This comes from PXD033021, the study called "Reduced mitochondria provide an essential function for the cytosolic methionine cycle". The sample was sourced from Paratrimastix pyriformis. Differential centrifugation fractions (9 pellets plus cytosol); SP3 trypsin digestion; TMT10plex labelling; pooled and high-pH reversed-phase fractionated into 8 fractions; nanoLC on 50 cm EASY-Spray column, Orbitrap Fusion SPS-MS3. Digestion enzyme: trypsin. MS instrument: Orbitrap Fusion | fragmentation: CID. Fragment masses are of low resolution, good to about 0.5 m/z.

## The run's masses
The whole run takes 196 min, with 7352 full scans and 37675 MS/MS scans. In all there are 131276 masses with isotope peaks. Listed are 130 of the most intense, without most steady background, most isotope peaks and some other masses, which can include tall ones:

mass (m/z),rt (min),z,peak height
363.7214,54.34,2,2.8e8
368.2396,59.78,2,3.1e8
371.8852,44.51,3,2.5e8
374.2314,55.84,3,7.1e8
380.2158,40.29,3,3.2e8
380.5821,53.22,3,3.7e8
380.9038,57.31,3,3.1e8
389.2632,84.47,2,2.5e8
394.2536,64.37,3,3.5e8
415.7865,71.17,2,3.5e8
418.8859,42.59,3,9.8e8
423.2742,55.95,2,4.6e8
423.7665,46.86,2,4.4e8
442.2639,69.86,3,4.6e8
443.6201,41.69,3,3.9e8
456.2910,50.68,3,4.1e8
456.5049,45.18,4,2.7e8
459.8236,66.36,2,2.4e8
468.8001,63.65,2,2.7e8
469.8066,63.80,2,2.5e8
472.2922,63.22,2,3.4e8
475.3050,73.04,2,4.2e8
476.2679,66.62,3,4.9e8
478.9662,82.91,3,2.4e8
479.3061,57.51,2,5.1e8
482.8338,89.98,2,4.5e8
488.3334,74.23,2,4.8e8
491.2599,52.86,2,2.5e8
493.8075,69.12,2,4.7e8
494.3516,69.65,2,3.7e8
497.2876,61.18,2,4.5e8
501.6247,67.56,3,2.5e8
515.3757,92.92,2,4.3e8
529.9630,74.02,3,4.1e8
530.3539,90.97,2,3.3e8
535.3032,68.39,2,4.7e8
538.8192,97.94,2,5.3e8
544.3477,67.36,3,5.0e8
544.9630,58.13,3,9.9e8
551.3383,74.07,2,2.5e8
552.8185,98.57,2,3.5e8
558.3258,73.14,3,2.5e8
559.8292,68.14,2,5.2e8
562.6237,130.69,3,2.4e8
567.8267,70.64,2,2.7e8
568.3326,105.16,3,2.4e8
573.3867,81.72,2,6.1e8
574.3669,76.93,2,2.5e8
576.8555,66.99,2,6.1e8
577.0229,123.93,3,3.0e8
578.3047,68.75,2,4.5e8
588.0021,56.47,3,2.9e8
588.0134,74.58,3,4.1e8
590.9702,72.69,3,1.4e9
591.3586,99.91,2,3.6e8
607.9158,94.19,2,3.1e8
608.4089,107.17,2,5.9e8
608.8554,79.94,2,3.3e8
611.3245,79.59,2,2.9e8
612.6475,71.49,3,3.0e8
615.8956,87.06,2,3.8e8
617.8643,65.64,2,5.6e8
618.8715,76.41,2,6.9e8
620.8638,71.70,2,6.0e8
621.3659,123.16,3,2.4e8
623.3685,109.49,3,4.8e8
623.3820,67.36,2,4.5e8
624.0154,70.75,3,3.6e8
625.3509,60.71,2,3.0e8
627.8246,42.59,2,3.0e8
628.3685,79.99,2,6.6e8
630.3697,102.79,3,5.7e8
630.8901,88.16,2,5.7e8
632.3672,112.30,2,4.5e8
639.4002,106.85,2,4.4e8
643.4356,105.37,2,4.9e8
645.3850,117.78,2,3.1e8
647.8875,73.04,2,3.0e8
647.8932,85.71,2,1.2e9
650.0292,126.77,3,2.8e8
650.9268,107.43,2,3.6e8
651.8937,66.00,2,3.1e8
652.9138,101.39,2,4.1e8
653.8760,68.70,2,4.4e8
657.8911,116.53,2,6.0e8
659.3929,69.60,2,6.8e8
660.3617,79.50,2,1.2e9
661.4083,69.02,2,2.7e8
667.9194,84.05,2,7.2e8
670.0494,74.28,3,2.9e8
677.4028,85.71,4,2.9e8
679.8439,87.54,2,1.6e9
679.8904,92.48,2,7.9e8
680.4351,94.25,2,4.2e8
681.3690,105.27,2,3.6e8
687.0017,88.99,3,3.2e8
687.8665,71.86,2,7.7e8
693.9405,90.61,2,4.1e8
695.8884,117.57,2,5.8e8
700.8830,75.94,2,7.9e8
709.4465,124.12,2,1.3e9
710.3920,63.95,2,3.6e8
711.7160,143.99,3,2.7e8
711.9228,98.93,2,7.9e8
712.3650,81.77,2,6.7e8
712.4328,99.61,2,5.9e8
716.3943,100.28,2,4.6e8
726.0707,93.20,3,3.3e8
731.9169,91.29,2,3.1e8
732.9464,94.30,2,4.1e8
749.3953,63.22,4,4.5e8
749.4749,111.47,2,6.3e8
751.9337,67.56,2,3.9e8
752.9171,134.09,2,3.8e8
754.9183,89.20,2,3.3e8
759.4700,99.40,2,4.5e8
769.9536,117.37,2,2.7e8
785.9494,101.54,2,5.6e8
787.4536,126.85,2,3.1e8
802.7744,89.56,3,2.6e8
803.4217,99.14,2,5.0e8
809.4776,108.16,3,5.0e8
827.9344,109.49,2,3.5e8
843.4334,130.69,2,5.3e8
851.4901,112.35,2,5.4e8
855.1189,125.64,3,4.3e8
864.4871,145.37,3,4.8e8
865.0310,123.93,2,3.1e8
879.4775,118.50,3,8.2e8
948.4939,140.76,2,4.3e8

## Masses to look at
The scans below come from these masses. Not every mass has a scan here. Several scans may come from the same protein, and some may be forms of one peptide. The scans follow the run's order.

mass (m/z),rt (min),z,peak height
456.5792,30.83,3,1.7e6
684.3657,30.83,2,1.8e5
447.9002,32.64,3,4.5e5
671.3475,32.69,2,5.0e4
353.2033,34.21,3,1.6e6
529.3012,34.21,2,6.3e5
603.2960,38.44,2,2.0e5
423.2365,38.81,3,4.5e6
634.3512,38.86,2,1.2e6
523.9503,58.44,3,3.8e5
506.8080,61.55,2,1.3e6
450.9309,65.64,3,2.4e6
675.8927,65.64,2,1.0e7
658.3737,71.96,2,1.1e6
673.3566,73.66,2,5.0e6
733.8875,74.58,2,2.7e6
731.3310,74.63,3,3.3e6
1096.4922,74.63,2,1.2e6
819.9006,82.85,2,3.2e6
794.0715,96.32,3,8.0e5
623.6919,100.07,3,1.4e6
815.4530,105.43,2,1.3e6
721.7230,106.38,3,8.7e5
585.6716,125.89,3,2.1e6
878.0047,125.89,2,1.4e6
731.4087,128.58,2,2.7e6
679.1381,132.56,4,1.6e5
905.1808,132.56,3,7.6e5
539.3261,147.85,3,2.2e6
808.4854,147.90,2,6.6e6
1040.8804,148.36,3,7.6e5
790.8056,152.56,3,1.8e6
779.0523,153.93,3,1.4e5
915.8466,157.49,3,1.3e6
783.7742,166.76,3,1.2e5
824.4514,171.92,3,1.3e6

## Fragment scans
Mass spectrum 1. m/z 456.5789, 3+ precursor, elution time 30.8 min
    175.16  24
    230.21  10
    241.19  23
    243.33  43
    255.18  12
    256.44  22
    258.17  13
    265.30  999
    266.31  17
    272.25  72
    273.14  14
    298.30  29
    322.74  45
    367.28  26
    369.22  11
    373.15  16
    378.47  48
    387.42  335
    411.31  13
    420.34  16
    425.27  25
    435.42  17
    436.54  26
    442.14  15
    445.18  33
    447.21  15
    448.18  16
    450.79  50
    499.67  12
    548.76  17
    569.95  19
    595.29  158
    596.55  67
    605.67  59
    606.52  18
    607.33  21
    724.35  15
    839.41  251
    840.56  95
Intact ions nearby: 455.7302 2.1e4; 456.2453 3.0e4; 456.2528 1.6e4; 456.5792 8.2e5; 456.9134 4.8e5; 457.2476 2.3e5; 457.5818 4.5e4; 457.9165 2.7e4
Plausible peptides: {"(tmt)-HLDEDTRPR": "very high, 99%"}
Protein: F-box domain-containing protein (PAPYR_180, A0ABQ8UV29)
Interpreted peaks:
y1: 175.16
y4++: 265.30
y2: 272.25
b3++: 298.30
y5++: 322.74
b1: 367.28
y6++: 387.42
precursor-H2O+++: 450.79
b3: 595.29
b5: 839.41
b5 iso1: 840.56

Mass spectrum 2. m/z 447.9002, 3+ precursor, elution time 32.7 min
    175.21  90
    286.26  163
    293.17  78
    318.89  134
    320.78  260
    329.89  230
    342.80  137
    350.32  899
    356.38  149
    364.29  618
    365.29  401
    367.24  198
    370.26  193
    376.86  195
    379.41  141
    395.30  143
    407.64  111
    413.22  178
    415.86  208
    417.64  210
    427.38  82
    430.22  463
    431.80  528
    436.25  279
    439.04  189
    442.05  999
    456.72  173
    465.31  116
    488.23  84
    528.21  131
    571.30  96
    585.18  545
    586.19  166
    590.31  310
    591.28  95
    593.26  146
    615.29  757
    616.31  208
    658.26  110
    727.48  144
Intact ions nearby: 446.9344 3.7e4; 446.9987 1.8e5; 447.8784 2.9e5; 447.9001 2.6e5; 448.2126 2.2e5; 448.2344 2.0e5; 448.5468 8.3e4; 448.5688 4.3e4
Plausible peptides: {"(tmt)-HFGSVGDHTR": "very high, 99%"}
Protein: AP-2 complex subunit alpha-1 (PAPYR_3269, A0ABQ8USV9)
Interpreted peaks:
y1: 175.21
b3++: 286.26
y5++: 293.17
b4++: 329.89
y6++: 342.80
b8+++: 356.38
b1: 367.24
b5-H2O++: 370.26
b5++: 379.41
y3-H2O: 395.30
b6++: 407.64
y3: 413.22
precursor-H2O+++: 442.05
b7++: 465.31
y9++: 488.23
y4: 528.21
b3: 571.30
y5: 585.18
y5 iso1: 586.19
b4: 658.26

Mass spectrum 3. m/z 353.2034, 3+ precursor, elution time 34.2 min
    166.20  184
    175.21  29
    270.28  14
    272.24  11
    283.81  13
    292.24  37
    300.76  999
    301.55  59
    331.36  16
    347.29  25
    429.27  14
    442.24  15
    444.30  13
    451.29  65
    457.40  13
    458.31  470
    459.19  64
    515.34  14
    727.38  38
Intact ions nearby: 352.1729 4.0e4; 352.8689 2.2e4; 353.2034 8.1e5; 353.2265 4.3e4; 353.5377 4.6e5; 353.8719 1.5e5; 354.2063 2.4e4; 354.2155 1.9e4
Plausible peptides: {"(tmt)-LDGPDRR": "very high, 98%"}
Protein: AP-2 complex subunit alpha-1 (PAPYR_3269, A0ABQ8USV9)
Interpreted peaks:
y2++: 166.20
y1: 175.21
y5++: 300.76
precursor-H2O+++: 347.29
b2: 458.31
b2 iso1: 459.19
b3: 515.34
b5: 727.38

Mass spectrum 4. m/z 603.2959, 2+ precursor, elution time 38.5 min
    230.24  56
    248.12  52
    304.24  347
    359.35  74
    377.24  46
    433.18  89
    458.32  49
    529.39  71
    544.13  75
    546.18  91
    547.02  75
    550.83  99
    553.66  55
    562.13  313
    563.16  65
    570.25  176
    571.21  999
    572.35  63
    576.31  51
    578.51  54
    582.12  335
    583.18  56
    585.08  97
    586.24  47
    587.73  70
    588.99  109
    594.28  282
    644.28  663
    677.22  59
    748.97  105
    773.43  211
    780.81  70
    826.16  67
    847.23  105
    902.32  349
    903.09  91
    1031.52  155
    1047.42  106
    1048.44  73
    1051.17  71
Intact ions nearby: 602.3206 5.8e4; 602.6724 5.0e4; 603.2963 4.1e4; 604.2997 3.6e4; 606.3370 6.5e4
Plausible peptides: {"(tmt)-EVADEEER": "very high, 99%"}
Protein: F-box domain-containing protein (PAPYR_180, A0ABQ8UV29)
Interpreted peaks:
y2: 304.24
b1: 359.35
y3: 433.18
b2: 458.32
b3: 529.39
y4-H2O: 544.13
y4: 562.13
y4 iso1: 563.16
precursor-H2O++: 594.28
b4: 644.28
y5: 677.22
b5: 773.43
y7: 847.23
b6: 902.32
b7: 1031.52

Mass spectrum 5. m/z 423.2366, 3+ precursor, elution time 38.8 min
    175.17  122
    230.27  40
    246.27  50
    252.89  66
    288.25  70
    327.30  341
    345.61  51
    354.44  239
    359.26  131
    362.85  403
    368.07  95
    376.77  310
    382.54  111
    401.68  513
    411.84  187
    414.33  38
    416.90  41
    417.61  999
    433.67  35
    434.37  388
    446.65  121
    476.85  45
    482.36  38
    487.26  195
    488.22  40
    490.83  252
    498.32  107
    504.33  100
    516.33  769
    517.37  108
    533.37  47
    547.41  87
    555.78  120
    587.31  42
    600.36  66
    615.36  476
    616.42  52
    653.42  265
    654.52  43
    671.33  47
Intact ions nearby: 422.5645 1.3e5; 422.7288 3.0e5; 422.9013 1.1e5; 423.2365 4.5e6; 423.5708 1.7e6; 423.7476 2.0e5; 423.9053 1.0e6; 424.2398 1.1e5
Plausible peptides: {"(tmt)-EQQHDLIR": "very high, 99%"}
Protein: F-box domain-containing protein (PAPYR_180, A0ABQ8UV29)
Interpreted peaks:
y1: 175.17
y2: 288.25
y5++: 327.30
b1: 359.26
b4++: 376.77
precursor-H2O+++: 417.61
b5++: 434.37
b2: 487.26
b2 iso1: 488.22
b6++: 490.83
y4-H2O: 498.32
y4: 516.33
y4 iso1: 517.37
b7++: 547.41
a3: 587.31
b3: 615.36
b3 iso1: 616.42
y5: 653.42
y5 iso1: 654.52

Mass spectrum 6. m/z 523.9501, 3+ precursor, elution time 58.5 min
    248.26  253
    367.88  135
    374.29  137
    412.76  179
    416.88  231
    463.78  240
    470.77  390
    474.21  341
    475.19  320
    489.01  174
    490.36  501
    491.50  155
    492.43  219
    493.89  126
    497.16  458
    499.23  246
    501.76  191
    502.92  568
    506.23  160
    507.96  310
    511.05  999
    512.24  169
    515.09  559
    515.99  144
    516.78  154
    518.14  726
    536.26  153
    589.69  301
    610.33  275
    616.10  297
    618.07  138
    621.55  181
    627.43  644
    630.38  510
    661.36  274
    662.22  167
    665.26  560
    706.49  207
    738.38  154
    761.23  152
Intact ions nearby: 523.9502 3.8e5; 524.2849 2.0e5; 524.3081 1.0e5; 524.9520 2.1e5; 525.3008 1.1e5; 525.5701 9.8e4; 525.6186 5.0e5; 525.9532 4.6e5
Plausible peptides: {"(tmt)-ATIDMAQVHQAR": "moderate, 75%"}
Protein: Nitrilase (PAPYR_5377, A0ABQ8UI06), if the peptide is right
Interpreted peaks:
y3 or a2: 374.29
b6++: 416.88
y8++: 470.77
y4: 511.05
y4 iso1: 512.24
b3: 515.09
b3 iso1: 515.99
precursor-H2O+++: 518.14
y5: 610.33
b4: 630.38
y6: 738.38
b5: 761.23

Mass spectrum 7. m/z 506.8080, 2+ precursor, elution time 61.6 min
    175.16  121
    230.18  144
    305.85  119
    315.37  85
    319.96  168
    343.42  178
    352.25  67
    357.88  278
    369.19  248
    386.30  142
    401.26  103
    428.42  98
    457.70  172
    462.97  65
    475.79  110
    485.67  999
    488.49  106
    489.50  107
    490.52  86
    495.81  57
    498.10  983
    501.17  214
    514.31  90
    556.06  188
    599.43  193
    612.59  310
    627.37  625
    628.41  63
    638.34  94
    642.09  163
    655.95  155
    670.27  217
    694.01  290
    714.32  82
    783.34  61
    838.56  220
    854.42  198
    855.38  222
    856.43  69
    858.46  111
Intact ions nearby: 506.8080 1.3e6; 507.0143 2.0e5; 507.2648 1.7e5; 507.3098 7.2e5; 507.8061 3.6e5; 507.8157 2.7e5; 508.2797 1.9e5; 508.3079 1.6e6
Plausible peptides: {"(tmt)-LNGIPNR": "moderate, 75%"}
Protein: F-box domain-containing protein (PAPYR_180, A0ABQ8UV29), if the peptide is right
Interpreted peaks:
y1: 175.16
a1: 315.37
b1: 343.42
y3-NH3: 369.19
y3: 386.30
precursor-H2O++: 498.10
b3: 514.31
b4: 627.37
b4 iso1: 628.41
y6: 670.27
b6: 838.56

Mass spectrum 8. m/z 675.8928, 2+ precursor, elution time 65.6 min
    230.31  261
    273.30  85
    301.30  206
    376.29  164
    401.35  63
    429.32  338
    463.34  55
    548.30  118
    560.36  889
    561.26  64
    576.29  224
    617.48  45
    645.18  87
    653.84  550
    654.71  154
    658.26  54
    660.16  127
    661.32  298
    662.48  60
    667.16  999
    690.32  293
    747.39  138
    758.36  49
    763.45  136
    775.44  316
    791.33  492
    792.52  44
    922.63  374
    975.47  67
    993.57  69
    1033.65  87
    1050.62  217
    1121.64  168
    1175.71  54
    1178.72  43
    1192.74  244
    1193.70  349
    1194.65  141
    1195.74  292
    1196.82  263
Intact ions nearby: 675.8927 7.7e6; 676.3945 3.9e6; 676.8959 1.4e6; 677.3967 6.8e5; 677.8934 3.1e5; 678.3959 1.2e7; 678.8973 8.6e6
Plausible peptides: {"(tmt)-AQFNTPSK(tmt)": "very high, 99%"}
Protein: AP-2 complex subunit alpha-1 (PAPYR_3269, A0ABQ8USV9)
Interpreted peaks:
a1: 273.30
b1: 301.30
y1: 376.29
a2: 401.35
b2: 429.32
y2: 463.34
a3: 548.30
y3: 560.36
y3 iso1: 561.26
b3: 576.29
y4: 661.32
y4 iso1: 662.48
precursor-H2O++: 667.16
b4: 690.32
y5-NH3: 758.36
a5: 763.45
y5: 775.44
b5: 791.33
b5 iso1: 792.52
y6: 922.63
b7: 975.47
y7-NH3: 1033.65
y7: 1050.62

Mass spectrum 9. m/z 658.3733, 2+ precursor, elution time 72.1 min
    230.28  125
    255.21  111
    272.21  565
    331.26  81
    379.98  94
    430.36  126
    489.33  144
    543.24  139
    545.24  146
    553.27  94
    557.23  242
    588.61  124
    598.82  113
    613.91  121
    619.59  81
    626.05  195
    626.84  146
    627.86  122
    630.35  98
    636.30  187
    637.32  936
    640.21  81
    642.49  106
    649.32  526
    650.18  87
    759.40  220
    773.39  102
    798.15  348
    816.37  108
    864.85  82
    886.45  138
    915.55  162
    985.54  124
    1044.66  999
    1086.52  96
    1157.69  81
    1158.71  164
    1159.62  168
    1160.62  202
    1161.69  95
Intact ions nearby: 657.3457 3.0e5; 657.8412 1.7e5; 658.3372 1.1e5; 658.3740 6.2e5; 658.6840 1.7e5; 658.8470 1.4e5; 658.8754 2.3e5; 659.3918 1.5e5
Plausible peptides: {"(tmt)-TVLSEGVEPR": "very high, 99%"}
Protein: Glutathione synthetase (PAPYR_1875, A0ABQ8URH2)
Interpreted peaks:
y2-NH3: 255.21
y2: 272.21
b1: 331.26
b2: 430.36
b3: 543.24
y5: 557.23
b4: 630.35
precursor-H2O++: 649.32
b5: 759.40
y7: 773.39
b6: 816.37
y8: 886.45
b7: 915.55
y9: 985.54
b8: 1044.66

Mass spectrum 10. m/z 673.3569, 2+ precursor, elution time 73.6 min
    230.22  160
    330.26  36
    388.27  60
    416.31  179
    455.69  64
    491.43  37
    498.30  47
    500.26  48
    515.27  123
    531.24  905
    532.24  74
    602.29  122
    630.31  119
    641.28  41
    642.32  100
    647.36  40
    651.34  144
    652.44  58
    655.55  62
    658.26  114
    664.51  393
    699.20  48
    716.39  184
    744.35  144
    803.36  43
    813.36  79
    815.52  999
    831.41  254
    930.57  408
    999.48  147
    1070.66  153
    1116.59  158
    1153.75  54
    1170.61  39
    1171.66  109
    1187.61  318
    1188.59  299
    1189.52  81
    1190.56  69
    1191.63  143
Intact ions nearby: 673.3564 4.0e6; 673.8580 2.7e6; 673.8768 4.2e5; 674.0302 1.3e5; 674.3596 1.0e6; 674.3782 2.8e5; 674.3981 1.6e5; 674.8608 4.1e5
Plausible peptides: {"(tmt)-WDVNSPAATR": "very high, 99%"}
Protein: F-box domain-containing protein (PAPYR_180, A0ABQ8UV29)
Interpreted peaks:
y3-NH3: 330.26
a1: 388.27
b1: 416.31
y5-NH3: 498.30
y5: 515.27
b2: 531.24
b2 iso1: 532.24
y6: 602.29
b3: 630.31
precursor-H2O++: 664.51
y7: 716.39
b4: 744.35
a5: 803.36
b5-H2O: 813.36
y8: 815.52
b5: 831.41
y9: 930.57
b7: 999.48
b8: 1070.66
b9: 1171.66

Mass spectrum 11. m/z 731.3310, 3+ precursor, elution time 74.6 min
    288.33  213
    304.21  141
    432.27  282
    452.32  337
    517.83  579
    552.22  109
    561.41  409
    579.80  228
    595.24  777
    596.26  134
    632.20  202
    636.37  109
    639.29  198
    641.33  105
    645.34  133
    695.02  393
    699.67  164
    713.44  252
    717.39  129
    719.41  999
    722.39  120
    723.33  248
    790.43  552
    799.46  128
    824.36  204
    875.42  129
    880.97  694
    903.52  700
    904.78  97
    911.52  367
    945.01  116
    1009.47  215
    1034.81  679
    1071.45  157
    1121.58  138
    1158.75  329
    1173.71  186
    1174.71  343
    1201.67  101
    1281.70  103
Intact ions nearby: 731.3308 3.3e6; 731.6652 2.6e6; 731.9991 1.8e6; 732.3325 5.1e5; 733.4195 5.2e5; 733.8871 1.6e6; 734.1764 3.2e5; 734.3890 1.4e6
Plausible peptides: {"(tmt)-TTDDQLMSC(cam)STQYQER": "very high, 99%"}
Protein: Plant auxin-responsive GH3 (PAPYR_1799, A0ABQ8UTE5)
Interpreted peaks:
y2: 304.21
y3 or b2: 432.27
b6++: 452.32
b7++: 517.83
b8-H2O++: 552.22
b8++: 561.41
y9++: 579.80
y4: 595.24
y4 iso1: 596.26
y10-H2O++: 636.37
b9++: 641.33
y10++: 645.34
y5: 723.33
b5: 790.43
b12++: 799.46
y6: 824.36
a6: 875.42
y14++ or b13++: 880.97
b6: 903.52
y7: 911.52
b14++: 945.01
b15++: 1009.47
y8: 1071.45
b8: 1121.58
y9: 1158.75
b9: 1281.70

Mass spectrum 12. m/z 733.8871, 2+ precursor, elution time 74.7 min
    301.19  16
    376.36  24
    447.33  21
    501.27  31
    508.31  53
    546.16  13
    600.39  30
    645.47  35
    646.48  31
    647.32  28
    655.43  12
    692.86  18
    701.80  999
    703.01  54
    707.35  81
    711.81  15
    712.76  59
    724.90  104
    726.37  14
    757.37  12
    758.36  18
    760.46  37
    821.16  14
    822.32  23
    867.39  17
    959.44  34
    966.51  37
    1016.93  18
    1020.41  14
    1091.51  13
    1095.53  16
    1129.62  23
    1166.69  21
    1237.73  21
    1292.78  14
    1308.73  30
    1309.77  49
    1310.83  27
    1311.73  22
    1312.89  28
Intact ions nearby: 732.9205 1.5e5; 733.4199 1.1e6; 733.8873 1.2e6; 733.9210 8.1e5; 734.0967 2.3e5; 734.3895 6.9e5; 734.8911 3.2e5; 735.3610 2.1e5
Plausible peptides: {"(tmt)-AAEVETEGLYR": "very high, 99%"}
Protein: Uncharacterized protein (PAPYR_6740, A0ABQ8UEN0)
Interpreted peaks:
b1: 301.19
b3: 501.27
y4: 508.31
b4: 600.39
precursor-H2O++: 724.90
b7: 959.44
y8: 966.51
b9: 1129.62
y10: 1166.69

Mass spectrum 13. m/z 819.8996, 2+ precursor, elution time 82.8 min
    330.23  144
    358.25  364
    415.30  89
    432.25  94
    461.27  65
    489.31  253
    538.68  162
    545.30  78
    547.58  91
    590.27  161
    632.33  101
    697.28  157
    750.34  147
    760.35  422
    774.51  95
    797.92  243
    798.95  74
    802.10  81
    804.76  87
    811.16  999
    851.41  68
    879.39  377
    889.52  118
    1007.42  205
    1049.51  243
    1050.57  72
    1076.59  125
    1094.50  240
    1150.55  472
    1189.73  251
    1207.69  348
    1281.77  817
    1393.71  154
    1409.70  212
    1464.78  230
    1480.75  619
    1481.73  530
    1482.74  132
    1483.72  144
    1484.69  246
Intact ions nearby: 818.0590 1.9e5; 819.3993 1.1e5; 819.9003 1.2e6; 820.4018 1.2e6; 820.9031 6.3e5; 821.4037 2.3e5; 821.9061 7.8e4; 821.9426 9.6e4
Plausible peptides: {"(tmt)-QMTC(cam)EQSLWAR": "very high, 99%"}
Protein: F-box domain-containing protein (PAPYR_180, A0ABQ8UV29)
Interpreted peaks:
a1: 330.23
b1: 358.25
y3-NH3: 415.30
y3: 432.25
a2: 461.27
b2: 489.31
y4: 545.30
b3: 590.27
y5: 632.33
b4: 750.34
y6: 760.35
precursor-H2O++: 811.16
a5: 851.41
b5: 879.39
y7: 889.52
b6: 1007.42
y8: 1049.51
y8 iso1: 1050.57
b7-H2O: 1076.59
b7: 1094.50
y9: 1150.55
b8: 1207.69
y10: 1281.77
b9: 1393.71
b10: 1464.78

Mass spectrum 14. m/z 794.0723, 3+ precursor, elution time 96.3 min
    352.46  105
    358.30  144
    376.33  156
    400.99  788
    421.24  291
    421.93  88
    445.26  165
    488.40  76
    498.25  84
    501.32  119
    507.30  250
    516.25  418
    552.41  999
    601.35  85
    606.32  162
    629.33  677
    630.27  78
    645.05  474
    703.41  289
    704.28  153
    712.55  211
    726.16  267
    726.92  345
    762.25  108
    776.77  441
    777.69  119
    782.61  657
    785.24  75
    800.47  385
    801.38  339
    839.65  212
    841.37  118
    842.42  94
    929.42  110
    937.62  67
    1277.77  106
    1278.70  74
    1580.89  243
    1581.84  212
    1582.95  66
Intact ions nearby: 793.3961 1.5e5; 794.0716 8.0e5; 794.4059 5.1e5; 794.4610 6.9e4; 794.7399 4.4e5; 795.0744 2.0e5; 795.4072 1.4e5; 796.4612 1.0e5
Plausible peptides: {"(tmt)-RDGAPDFDANYEPPVMK(tmt)": "very high, 99%"}
Protein: F-box domain-containing protein (PAPYR_180, A0ABQ8UV29)
Interpreted peaks:
y4++: 352.46
a1: 358.30
y1: 376.33
y5++: 400.99
b6++: 421.24
b2: 501.32
y2: 507.30
b8++: 552.41
a4: 601.35
y3: 606.32
b4: 629.33
b10++: 645.05
y4: 703.41
y4 iso1: 704.28
b11++: 726.16
y5-H2O or b12-NH3++: 782.61
y5: 800.47
b13++: 839.65
b6: 841.37
y6: 929.42
b15++: 937.62
y9: 1277.77
y9 iso1: 1278.70

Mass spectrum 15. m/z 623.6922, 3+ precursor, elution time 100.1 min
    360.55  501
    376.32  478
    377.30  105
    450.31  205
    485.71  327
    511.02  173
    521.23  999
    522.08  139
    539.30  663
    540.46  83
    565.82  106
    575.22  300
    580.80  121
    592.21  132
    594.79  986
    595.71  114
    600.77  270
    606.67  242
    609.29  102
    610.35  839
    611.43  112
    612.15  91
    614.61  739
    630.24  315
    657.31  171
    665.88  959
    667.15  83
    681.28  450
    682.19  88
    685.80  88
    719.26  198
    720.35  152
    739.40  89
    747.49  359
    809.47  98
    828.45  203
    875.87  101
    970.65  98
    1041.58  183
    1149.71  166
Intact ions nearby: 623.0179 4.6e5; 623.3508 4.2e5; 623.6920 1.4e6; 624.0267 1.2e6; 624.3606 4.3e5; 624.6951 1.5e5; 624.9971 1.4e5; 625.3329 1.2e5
Plausible peptides: {"(tmt)-RAAEIEAAFAAYK(tmt)": "very high, 99%"}
Protein: Plant auxin-responsive GH3 (PAPYR_1799, A0ABQ8UTE5)
Interpreted peaks:
y1: 376.32
y1 iso1: 377.30
y6++ or b6++: 450.31
y7++ or b7++: 485.71
b8++: 521.23
y2: 539.30
y2 iso1: 540.46
b9++: 594.79
y9++: 606.67
y3: 610.35
y3 iso1: 611.43
b10++: 630.24
b4: 657.31
b11++: 665.88
y4: 681.28
y4 iso1: 682.19
b12++: 747.49
y5: 828.45
y7 or b7: 970.65
b8: 1041.58

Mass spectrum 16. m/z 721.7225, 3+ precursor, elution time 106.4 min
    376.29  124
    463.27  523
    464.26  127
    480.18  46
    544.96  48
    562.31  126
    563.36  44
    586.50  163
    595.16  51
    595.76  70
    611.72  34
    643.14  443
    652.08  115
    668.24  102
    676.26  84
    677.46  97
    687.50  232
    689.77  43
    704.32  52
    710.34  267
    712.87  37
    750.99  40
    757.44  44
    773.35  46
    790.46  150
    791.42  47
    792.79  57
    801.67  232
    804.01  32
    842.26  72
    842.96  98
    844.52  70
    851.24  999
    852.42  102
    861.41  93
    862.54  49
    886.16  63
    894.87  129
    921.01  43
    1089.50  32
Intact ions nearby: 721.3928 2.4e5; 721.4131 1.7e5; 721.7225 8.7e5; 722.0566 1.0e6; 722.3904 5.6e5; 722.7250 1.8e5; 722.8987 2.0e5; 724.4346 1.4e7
Plausible peptides: {"(tmt)-NVGGAEMAETLANNVSK(tmt)": "very high, 99%"}
Protein: AP-2 complex subunit alpha-1 (PAPYR_3269, A0ABQ8USV9)
Interpreted peaks:
y1: 376.29
y2: 463.27
y2 iso1: 464.26
b8++: 480.18
b9++: 544.96
y3: 562.31
y3 iso1: 563.36
b10-H2O++: 586.50
b10++: 595.16
b11-H2O++: 643.14
b11++: 652.08
y4: 676.26
b12++: 687.50
y11++: 704.32
b6: 757.44
y5-NH3: 773.35
y5: 790.46
y5 iso1: 791.42
b14++: 801.67
y13++: 804.01
y6-NH3: 844.52
b15++: 851.24
y6: 861.41
y6 iso1: 862.54
b16++: 894.87

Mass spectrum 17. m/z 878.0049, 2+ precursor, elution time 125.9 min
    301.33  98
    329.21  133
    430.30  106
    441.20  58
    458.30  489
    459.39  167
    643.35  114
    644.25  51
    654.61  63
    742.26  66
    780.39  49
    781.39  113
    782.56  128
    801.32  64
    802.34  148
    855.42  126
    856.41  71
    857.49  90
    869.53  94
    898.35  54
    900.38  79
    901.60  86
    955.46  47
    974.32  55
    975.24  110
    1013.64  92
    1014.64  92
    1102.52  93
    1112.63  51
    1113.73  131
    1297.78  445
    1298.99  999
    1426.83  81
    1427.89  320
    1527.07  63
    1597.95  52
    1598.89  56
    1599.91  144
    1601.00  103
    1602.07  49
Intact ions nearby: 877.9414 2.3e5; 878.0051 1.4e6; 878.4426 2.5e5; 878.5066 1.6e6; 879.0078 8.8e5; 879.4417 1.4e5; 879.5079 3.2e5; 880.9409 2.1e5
Plausible peptides: {"(tmt)-VEPVFVLVGQPGER": "very high, 99%"}
Protein: Glutathione synthetase (PAPYR_1875, A0ABQ8URH2)
Interpreted peaks:
a1: 301.33
b1: 329.21
a2: 430.30
y4-NH3: 441.20
y4 or b2: 458.30
y6: 643.35
y6 iso1: 644.25
b4: 654.61
y7: 742.26
y8: 855.42
y8 iso1: 856.41
b7: 1013.64
b8: 1112.63
y12: 1297.78
y13: 1426.83

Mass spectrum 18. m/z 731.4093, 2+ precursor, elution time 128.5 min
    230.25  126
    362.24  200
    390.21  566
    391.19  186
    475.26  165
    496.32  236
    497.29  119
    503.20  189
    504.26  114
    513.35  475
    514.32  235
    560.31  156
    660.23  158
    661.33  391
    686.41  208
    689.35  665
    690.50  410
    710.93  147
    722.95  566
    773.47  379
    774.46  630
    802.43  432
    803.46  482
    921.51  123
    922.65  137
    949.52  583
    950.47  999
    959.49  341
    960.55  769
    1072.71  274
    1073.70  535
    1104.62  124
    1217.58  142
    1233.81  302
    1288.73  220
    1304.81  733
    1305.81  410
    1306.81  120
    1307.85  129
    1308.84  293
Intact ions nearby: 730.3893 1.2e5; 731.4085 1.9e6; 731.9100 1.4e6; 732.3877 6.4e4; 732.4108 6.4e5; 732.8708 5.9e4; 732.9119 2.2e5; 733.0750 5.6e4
Plausible peptides: {"(tmt)-C(cam)LGELFPGLAR": "very high, 99%"}
Protein: F-box domain-containing protein (PAPYR_180, A0ABQ8UV29)
Interpreted peaks:
a1: 362.24
b1: 390.21
b1 iso1: 391.19
a2: 475.26
y5-NH3: 496.32
b2: 503.20
y5: 513.35
b3: 560.31
a4: 661.33
b4: 689.35
y7: 773.47
b5: 802.43
a6: 921.51
b6: 949.52
y9: 959.49
y10: 1072.71

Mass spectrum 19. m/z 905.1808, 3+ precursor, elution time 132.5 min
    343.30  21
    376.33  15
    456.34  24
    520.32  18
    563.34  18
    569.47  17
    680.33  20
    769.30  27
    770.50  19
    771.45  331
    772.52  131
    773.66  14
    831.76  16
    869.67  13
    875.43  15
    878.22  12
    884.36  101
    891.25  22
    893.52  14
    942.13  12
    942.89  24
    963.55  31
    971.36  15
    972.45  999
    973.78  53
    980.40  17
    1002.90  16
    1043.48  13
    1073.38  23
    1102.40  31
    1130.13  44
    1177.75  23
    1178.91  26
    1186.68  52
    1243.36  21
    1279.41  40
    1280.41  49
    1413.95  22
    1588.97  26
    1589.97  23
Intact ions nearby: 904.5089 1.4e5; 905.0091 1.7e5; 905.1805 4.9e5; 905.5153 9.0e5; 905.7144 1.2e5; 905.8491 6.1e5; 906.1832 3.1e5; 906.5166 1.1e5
Plausible peptides: {"(tmt)-LILSDPTRPATAAPLAVSVC(cam)YLR": "high, 90%"}
Protein: Glutathione synthetase (PAPYR_1875, A0ABQ8URH2)
Interpreted peaks:
b1: 343.30
b2: 456.34
b3: 569.47
b13++: 769.30
b5: 771.45
b5 iso1: 772.52
y18++: 972.45
y20++: 1073.38
y10: 1177.75
y15: 1588.97
y15 iso1: 1589.97

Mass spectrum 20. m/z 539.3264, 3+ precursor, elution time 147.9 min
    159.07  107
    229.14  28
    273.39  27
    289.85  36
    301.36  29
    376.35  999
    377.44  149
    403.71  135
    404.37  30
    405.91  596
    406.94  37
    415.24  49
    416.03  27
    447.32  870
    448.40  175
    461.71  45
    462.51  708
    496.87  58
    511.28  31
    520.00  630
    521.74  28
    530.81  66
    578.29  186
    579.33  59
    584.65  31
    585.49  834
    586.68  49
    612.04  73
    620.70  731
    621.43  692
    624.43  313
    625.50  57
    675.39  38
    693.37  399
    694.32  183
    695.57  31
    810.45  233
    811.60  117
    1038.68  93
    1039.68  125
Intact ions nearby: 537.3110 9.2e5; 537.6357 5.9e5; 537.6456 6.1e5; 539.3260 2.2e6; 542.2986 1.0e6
Plausible peptides: {"(tmt)-APLLWLDMAK(tmt)": "very high, 99%"}
Protein: F-box domain-containing protein (PAPYR_180, A0ABQ8UV29)
Interpreted peaks:
Imm-W: 159.07
a1: 273.39
y3++: 289.85
b1: 301.36
y1: 376.35
y1 iso1: 377.44
y5++: 403.71
b5++: 405.91
y2: 447.32
y2 iso1: 448.40
b6++: 462.51
y6++: 496.87
b3: 511.28
b7++: 520.00
y3: 578.29
y3 iso1: 579.33
b8++: 585.49
b9-H2O++: 612.04
b9++: 620.70
b4: 624.43
b4 iso1: 625.50
y4-H2O: 675.39
y4: 693.37
y4 iso1: 694.32
b5: 810.45
b5 iso1: 811.60
b7: 1038.68

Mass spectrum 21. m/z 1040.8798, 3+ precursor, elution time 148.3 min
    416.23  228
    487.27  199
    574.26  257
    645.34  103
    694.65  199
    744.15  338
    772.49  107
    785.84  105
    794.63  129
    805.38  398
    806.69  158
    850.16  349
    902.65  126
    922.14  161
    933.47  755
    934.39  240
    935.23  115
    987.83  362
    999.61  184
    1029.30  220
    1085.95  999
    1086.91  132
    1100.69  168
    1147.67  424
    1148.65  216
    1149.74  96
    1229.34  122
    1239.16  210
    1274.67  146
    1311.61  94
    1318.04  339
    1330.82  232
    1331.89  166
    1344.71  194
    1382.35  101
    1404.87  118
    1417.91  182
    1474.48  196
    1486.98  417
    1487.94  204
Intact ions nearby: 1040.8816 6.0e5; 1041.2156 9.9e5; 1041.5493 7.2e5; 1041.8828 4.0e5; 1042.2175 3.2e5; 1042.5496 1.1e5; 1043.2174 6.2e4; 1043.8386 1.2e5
Plausible peptides: {"(tmt)-GLC(cam)VLNLTTEGVTESGITIQC(cam)ASAGALR": "very high, 99%"}
Protein: Plant auxin-responsive GH3 (PAPYR_1799, A0ABQ8UTE5)
Interpreted peaks:
y4: 416.23
y5: 487.27
y6: 574.26
y7: 645.34
b12++: 744.15
b5: 772.49
b13++: 794.63
y8: 805.38
b14-H2O++: 850.16
b15++: 902.65
b16-H2O++: 922.14
y9: 933.47
y9 iso1: 934.39
b17++: 987.83
b7: 999.61
b18-H2O++: 1029.30
b19-H2O++: 1085.95
b8: 1100.69
y11: 1147.67
y11 iso1: 1148.65
b23++: 1318.04
b10: 1330.82
b10 iso1: 1331.89
y14: 1404.87
y27++: 1417.91
b12: 1486.98
b12 iso1: 1487.94

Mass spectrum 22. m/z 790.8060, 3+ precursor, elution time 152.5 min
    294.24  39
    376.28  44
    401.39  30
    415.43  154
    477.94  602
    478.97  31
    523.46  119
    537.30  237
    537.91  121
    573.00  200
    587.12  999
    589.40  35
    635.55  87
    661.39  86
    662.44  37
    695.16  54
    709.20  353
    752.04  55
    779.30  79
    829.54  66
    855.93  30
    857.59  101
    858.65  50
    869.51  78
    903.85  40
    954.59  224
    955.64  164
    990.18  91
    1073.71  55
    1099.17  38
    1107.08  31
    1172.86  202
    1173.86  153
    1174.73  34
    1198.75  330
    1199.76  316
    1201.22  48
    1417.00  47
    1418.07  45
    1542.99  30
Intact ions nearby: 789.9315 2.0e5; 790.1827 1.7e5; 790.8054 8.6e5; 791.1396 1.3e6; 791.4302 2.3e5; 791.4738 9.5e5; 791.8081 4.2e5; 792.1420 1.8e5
Plausible peptides: {"(tmt)-K(tmt)LEPFVPFPPVPEFLR": "very high, 99%"}
Protein: F-box domain-containing protein (PAPYR_180, A0ABQ8UV29)
Interpreted peaks:
b1++: 294.24
b3++: 415.43
y8++: 477.94
b5++: 537.30
b6++: 587.12
b7++: 635.55
y5: 661.39
y5 iso1: 662.44
b8++: 709.20
b3: 829.54
b11++: 855.93
y7: 857.59
y7 iso1: 858.65
y8: 954.59
y8 iso1: 955.64
b5: 1073.71
b6: 1172.86
b6 iso1: 1173.86
y10: 1198.75
b8: 1417.00
b8 iso1: 1418.07

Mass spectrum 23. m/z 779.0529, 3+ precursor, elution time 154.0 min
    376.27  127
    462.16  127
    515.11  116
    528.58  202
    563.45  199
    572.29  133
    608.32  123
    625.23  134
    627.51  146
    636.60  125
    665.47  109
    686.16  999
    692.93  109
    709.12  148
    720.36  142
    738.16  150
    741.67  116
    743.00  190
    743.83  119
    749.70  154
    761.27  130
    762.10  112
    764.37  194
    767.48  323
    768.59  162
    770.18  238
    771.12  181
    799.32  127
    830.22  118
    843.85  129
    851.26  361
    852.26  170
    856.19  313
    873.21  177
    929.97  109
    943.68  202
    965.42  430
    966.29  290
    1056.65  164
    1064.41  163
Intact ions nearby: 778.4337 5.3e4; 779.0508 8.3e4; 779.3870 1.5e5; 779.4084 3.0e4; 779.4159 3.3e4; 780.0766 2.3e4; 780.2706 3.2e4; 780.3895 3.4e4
Plausible peptides: {"(tmt)-AVWDELLSQVNPEYGDDR": "high, 90%"}
Protein: Plant auxin-responsive GH3 (PAPYR_1799, A0ABQ8UTE5)
Interpreted peaks:
y4: 462.16
y5-NH3: 608.32
y5: 625.23
b9-H2O++: 627.51
b9++: 636.60
b10++: 686.16
b11++: 743.00
y7: 851.26
y7 iso1: 852.26
b13++: 856.19
b6: 943.68
y8: 965.42
b7: 1056.65
y9: 1064.41

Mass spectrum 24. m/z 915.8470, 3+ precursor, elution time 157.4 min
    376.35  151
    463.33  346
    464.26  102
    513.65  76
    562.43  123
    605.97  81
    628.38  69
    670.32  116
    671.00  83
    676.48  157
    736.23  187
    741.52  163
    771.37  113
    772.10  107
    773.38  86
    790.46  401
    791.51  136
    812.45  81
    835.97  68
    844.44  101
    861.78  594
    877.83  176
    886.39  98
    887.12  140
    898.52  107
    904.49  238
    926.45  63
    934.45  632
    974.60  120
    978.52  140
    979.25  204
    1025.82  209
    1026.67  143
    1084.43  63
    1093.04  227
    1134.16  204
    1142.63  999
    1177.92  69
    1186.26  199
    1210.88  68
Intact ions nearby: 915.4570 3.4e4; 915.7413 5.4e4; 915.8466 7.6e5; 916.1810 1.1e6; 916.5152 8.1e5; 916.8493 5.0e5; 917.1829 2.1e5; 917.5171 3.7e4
Compared with scan 16, the neutral mass is about 582.37 Da heavier. Shared peaks include scan 16's y1, y2, y3, y4 and y5. Shifted by that mass, divided by the ion's charge: scan 16's b8++ to 771.37 (b14++ here), b9++ to 835.97 (b15++ here), b10++ to 886.39 (b16++ here), b12++ to 978.52 (b18++ here), b14++ to 1093.04 (b20++ here).
Plausible peptides: {"(tmt)-ALTLIANVGGAEMAETLANNVSK(tmt)": "very high, 99%"}
Protein: AP-2 complex subunit alpha-1 (PAPYR_3269, A0ABQ8USV9)
Interpreted peaks:
y1: 376.35
y2: 463.33
y2 iso1: 464.26
b8++: 513.65
y3: 562.43
b11++: 605.97
b4: 628.38
b12++: 670.32
y4: 676.48
b13++: 736.23
b5: 741.52
b14++: 771.37
y5: 790.46
y5 iso1: 791.51
b6: 812.45
b15++: 835.97
y6-NH3: 844.44
b16++: 886.39
b7: 926.45
b17-H2O++: 934.45
y7: 974.60
b18++: 978.52
b8: 1025.82
b8 iso1: 1026.67
b20++: 1093.04
b11: 1210.88

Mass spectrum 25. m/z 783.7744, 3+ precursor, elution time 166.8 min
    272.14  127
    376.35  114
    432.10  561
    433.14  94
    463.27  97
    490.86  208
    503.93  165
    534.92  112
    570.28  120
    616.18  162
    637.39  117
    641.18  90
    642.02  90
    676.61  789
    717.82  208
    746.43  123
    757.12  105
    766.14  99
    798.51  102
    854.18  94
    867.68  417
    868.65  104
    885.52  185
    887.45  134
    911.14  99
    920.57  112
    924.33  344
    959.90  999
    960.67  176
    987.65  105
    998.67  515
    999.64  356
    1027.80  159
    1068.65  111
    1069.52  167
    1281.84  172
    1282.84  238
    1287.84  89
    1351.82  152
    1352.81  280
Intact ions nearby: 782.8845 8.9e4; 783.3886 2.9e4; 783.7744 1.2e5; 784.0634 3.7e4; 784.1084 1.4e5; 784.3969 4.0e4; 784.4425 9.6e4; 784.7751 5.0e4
Plausible peptides: {"(tmt)-VLQLDSLPDAPILELAC(cam)PR": "high, 90%"}
Protein: Uncharacterized protein (PAPYR_7050, A0ABQ8UGB9)
Interpreted peaks:
y2: 272.14
y3: 432.10
y3 iso1: 433.14
y9++: 534.92
b3 or y10++: 570.28
y5: 616.18
b10++: 641.18
y12++: 676.61
b12++: 746.43
b5: 798.51
b14++: 867.68
b6: 885.52
b15++: 924.33
b16++: 959.90
b7: 998.67
b7 iso1: 999.64
y9: 1068.65
b10: 1281.84
y12: 1351.82

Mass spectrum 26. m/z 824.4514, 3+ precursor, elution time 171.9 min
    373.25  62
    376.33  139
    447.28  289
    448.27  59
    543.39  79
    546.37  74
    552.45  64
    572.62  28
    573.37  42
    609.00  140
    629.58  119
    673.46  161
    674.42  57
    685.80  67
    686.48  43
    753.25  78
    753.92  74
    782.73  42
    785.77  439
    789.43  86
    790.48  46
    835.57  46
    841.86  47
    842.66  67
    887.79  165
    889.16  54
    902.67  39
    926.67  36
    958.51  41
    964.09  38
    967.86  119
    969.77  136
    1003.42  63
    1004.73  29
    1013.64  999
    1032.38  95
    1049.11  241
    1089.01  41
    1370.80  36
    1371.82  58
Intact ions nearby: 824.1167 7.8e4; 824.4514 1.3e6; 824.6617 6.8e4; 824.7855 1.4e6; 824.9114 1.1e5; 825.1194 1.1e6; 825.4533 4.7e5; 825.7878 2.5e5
Plausible peptides: {"(tmt)-IC(cam)DDPQWLIQALDQVAK(tmt)": "high, 90%"}
Protein: Glutathione synthetase (PAPYR_1875, A0ABQ8URH2)
Interpreted peaks:
y1: 376.33
y2: 447.28
y2 iso1: 448.27
y3: 546.37
b8++: 629.58
b9++: 685.80
b11++: 785.77
y5: 789.43
y5 iso1: 790.48
b12++: 841.86
y6: 902.67
b6: 958.51
b9: 1370.80

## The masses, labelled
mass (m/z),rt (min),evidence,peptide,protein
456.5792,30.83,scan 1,(tmt)-HLDEDTRPR,F-box domain-containing protein (A0ABQ8UV29)
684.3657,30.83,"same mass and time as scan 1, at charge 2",(tmt)-HLDEDTRPR,F-box domain-containing protein (A0ABQ8UV29)
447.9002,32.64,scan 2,(tmt)-HFGSVGDHTR,AP-2 complex subunit alpha-1 (A0ABQ8USV9)
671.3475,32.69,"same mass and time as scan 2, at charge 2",(tmt)-HFGSVGDHTR,AP-2 complex subunit alpha-1 (A0ABQ8USV9)
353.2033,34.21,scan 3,(tmt)-LDGPDRR,AP-2 complex subunit alpha-1 (A0ABQ8USV9)
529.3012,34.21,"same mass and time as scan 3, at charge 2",(tmt)-LDGPDRR,AP-2 complex subunit alpha-1 (A0ABQ8USV9)
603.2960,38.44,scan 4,(tmt)-EVADEEER,F-box domain-containing protein (A0ABQ8UV29)
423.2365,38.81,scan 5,(tmt)-EQQHDLIR,F-box domain-containing protein (A0ABQ8UV29)
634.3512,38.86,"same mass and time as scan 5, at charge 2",(tmt)-EQQHDLIR,F-box domain-containing protein (A0ABQ8UV29)
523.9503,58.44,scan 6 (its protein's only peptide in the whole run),(tmt)-ATIDMAQVHQAR (uncertain),"Nitrilase (A0ABQ8UI06), if the peptide is right (rests on one peptide)"
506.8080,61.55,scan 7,(tmt)-LNGIPNR (uncertain),"F-box domain-containing protein (A0ABQ8UV29), if the peptide is right"
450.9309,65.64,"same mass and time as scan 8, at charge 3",(tmt)-AQFNTPSK(tmt),AP-2 complex subunit alpha-1 (A0ABQ8USV9)
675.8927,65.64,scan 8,(tmt)-AQFNTPSK(tmt),AP-2 complex subunit alpha-1 (A0ABQ8USV9)
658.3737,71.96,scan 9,(tmt)-TVLSEGVEPR,Glutathione synthetase (A0ABQ8URH2)
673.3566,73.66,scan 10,(tmt)-WDVNSPAATR,F-box domain-containing protein (A0ABQ8UV29)
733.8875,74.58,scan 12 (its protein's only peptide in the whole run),(tmt)-AAEVETEGLYR,Uncharacterized protein (A0ABQ8UEN0) (rests on one peptide)
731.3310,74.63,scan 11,(tmt)-TTDDQLMSC(cam)STQYQER,Plant auxin-responsive GH3 (A0ABQ8UTE5)
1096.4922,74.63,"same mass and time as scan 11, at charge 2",(tmt)-TTDDQLMSC(cam)STQYQER,Plant auxin-responsive GH3 (A0ABQ8UTE5)
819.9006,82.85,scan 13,(tmt)-QMTC(cam)EQSLWAR,F-box domain-containing protein (A0ABQ8UV29)
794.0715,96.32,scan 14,(tmt)-RDGAPDFDANYEPPVMK(tmt),F-box domain-containing protein (A0ABQ8UV29)
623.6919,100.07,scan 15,(tmt)-RAAEIEAAFAAYK(tmt),Plant auxin-responsive GH3 (A0ABQ8UTE5)
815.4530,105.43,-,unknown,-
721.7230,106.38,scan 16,(tmt)-NVGGAEMAETLANNVSK(tmt),AP-2 complex subunit alpha-1 (A0ABQ8USV9)
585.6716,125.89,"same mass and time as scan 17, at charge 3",(tmt)-VEPVFVLVGQPGER,Glutathione synthetase (A0ABQ8URH2)
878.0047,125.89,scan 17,(tmt)-VEPVFVLVGQPGER,Glutathione synthetase (A0ABQ8URH2)
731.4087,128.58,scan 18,(tmt)-C(cam)LGELFPGLAR,F-box domain-containing protein (A0ABQ8UV29)
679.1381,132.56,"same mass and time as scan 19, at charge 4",(tmt)-LILSDPTRPATAAPLAVSVC(cam)YLR,Glutathione synthetase (A0ABQ8URH2)
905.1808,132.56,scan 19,(tmt)-LILSDPTRPATAAPLAVSVC(cam)YLR,Glutathione synthetase (A0ABQ8URH2)
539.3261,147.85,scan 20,(tmt)-APLLWLDMAK(tmt),F-box domain-containing protein (A0ABQ8UV29)
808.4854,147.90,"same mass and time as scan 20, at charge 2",(tmt)-APLLWLDMAK(tmt),F-box domain-containing protein (A0ABQ8UV29)
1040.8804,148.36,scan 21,(tmt)-GLC(cam)VLNLTTEGVTESGITIQC(cam)ASAGALR,Plant auxin-responsive GH3 (A0ABQ8UTE5)
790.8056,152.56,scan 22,(tmt)-K(tmt)LEPFVPFPPVPEFLR,F-box domain-containing protein (A0ABQ8UV29)
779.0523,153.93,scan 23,(tmt)-AVWDELLSQVNPEYGDDR,Plant auxin-responsive GH3 (A0ABQ8UTE5)
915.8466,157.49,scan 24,(tmt)-ALTLIANVGGAEMAETLANNVSK(tmt),AP-2 complex subunit alpha-1 (A0ABQ8USV9)
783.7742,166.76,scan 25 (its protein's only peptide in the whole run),(tmt)-VLQLDSLPDAPILELAC(cam)PR,Uncharacterized protein (A0ABQ8UGB9) (rests on one peptide)
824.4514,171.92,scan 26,(tmt)-IC(cam)DDPQWLIQALDQVAK(tmt),Glutathione synthetase (A0ABQ8URH2)

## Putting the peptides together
- Scans 1, 4, 5, 10, 13, 14, 18, 20 and 22: 9 peptides of F-box domain-containing protein (PAPYR_180, A0ABQ8UV29). These scans cover residues 6-22, 120-135, 334-342, 506-515, 561-568, 849-859, 1090-1097, 1327-1337 and 1343-1352 of its 2079 residues. Scan 7 may belong here too.
- Scans 2, 3, 8, 16 and 24: 5 peptides of AP-2 complex subunit alpha-1 (PAPYR_3269, A0ABQ8USV9). These scans cover residues 38-45, 127-149, 517-526 and 601-607 of its 2134 residues.
- Scans 9, 17, 19 and 26: 4 peptides of Glutathione synthetase (PAPYR_1875, A0ABQ8URH2). These scans cover residues 60-76, 90-99, 192-205 and 279-301 of its 598 residues.
- Scans 11, 15, 21 and 23: 4 peptides of Plant auxin-responsive GH3 (PAPYR_1799, A0ABQ8UTE5). These scans cover residues 165-192, 293-305, 455-470 and 525-542 of its 628 residues.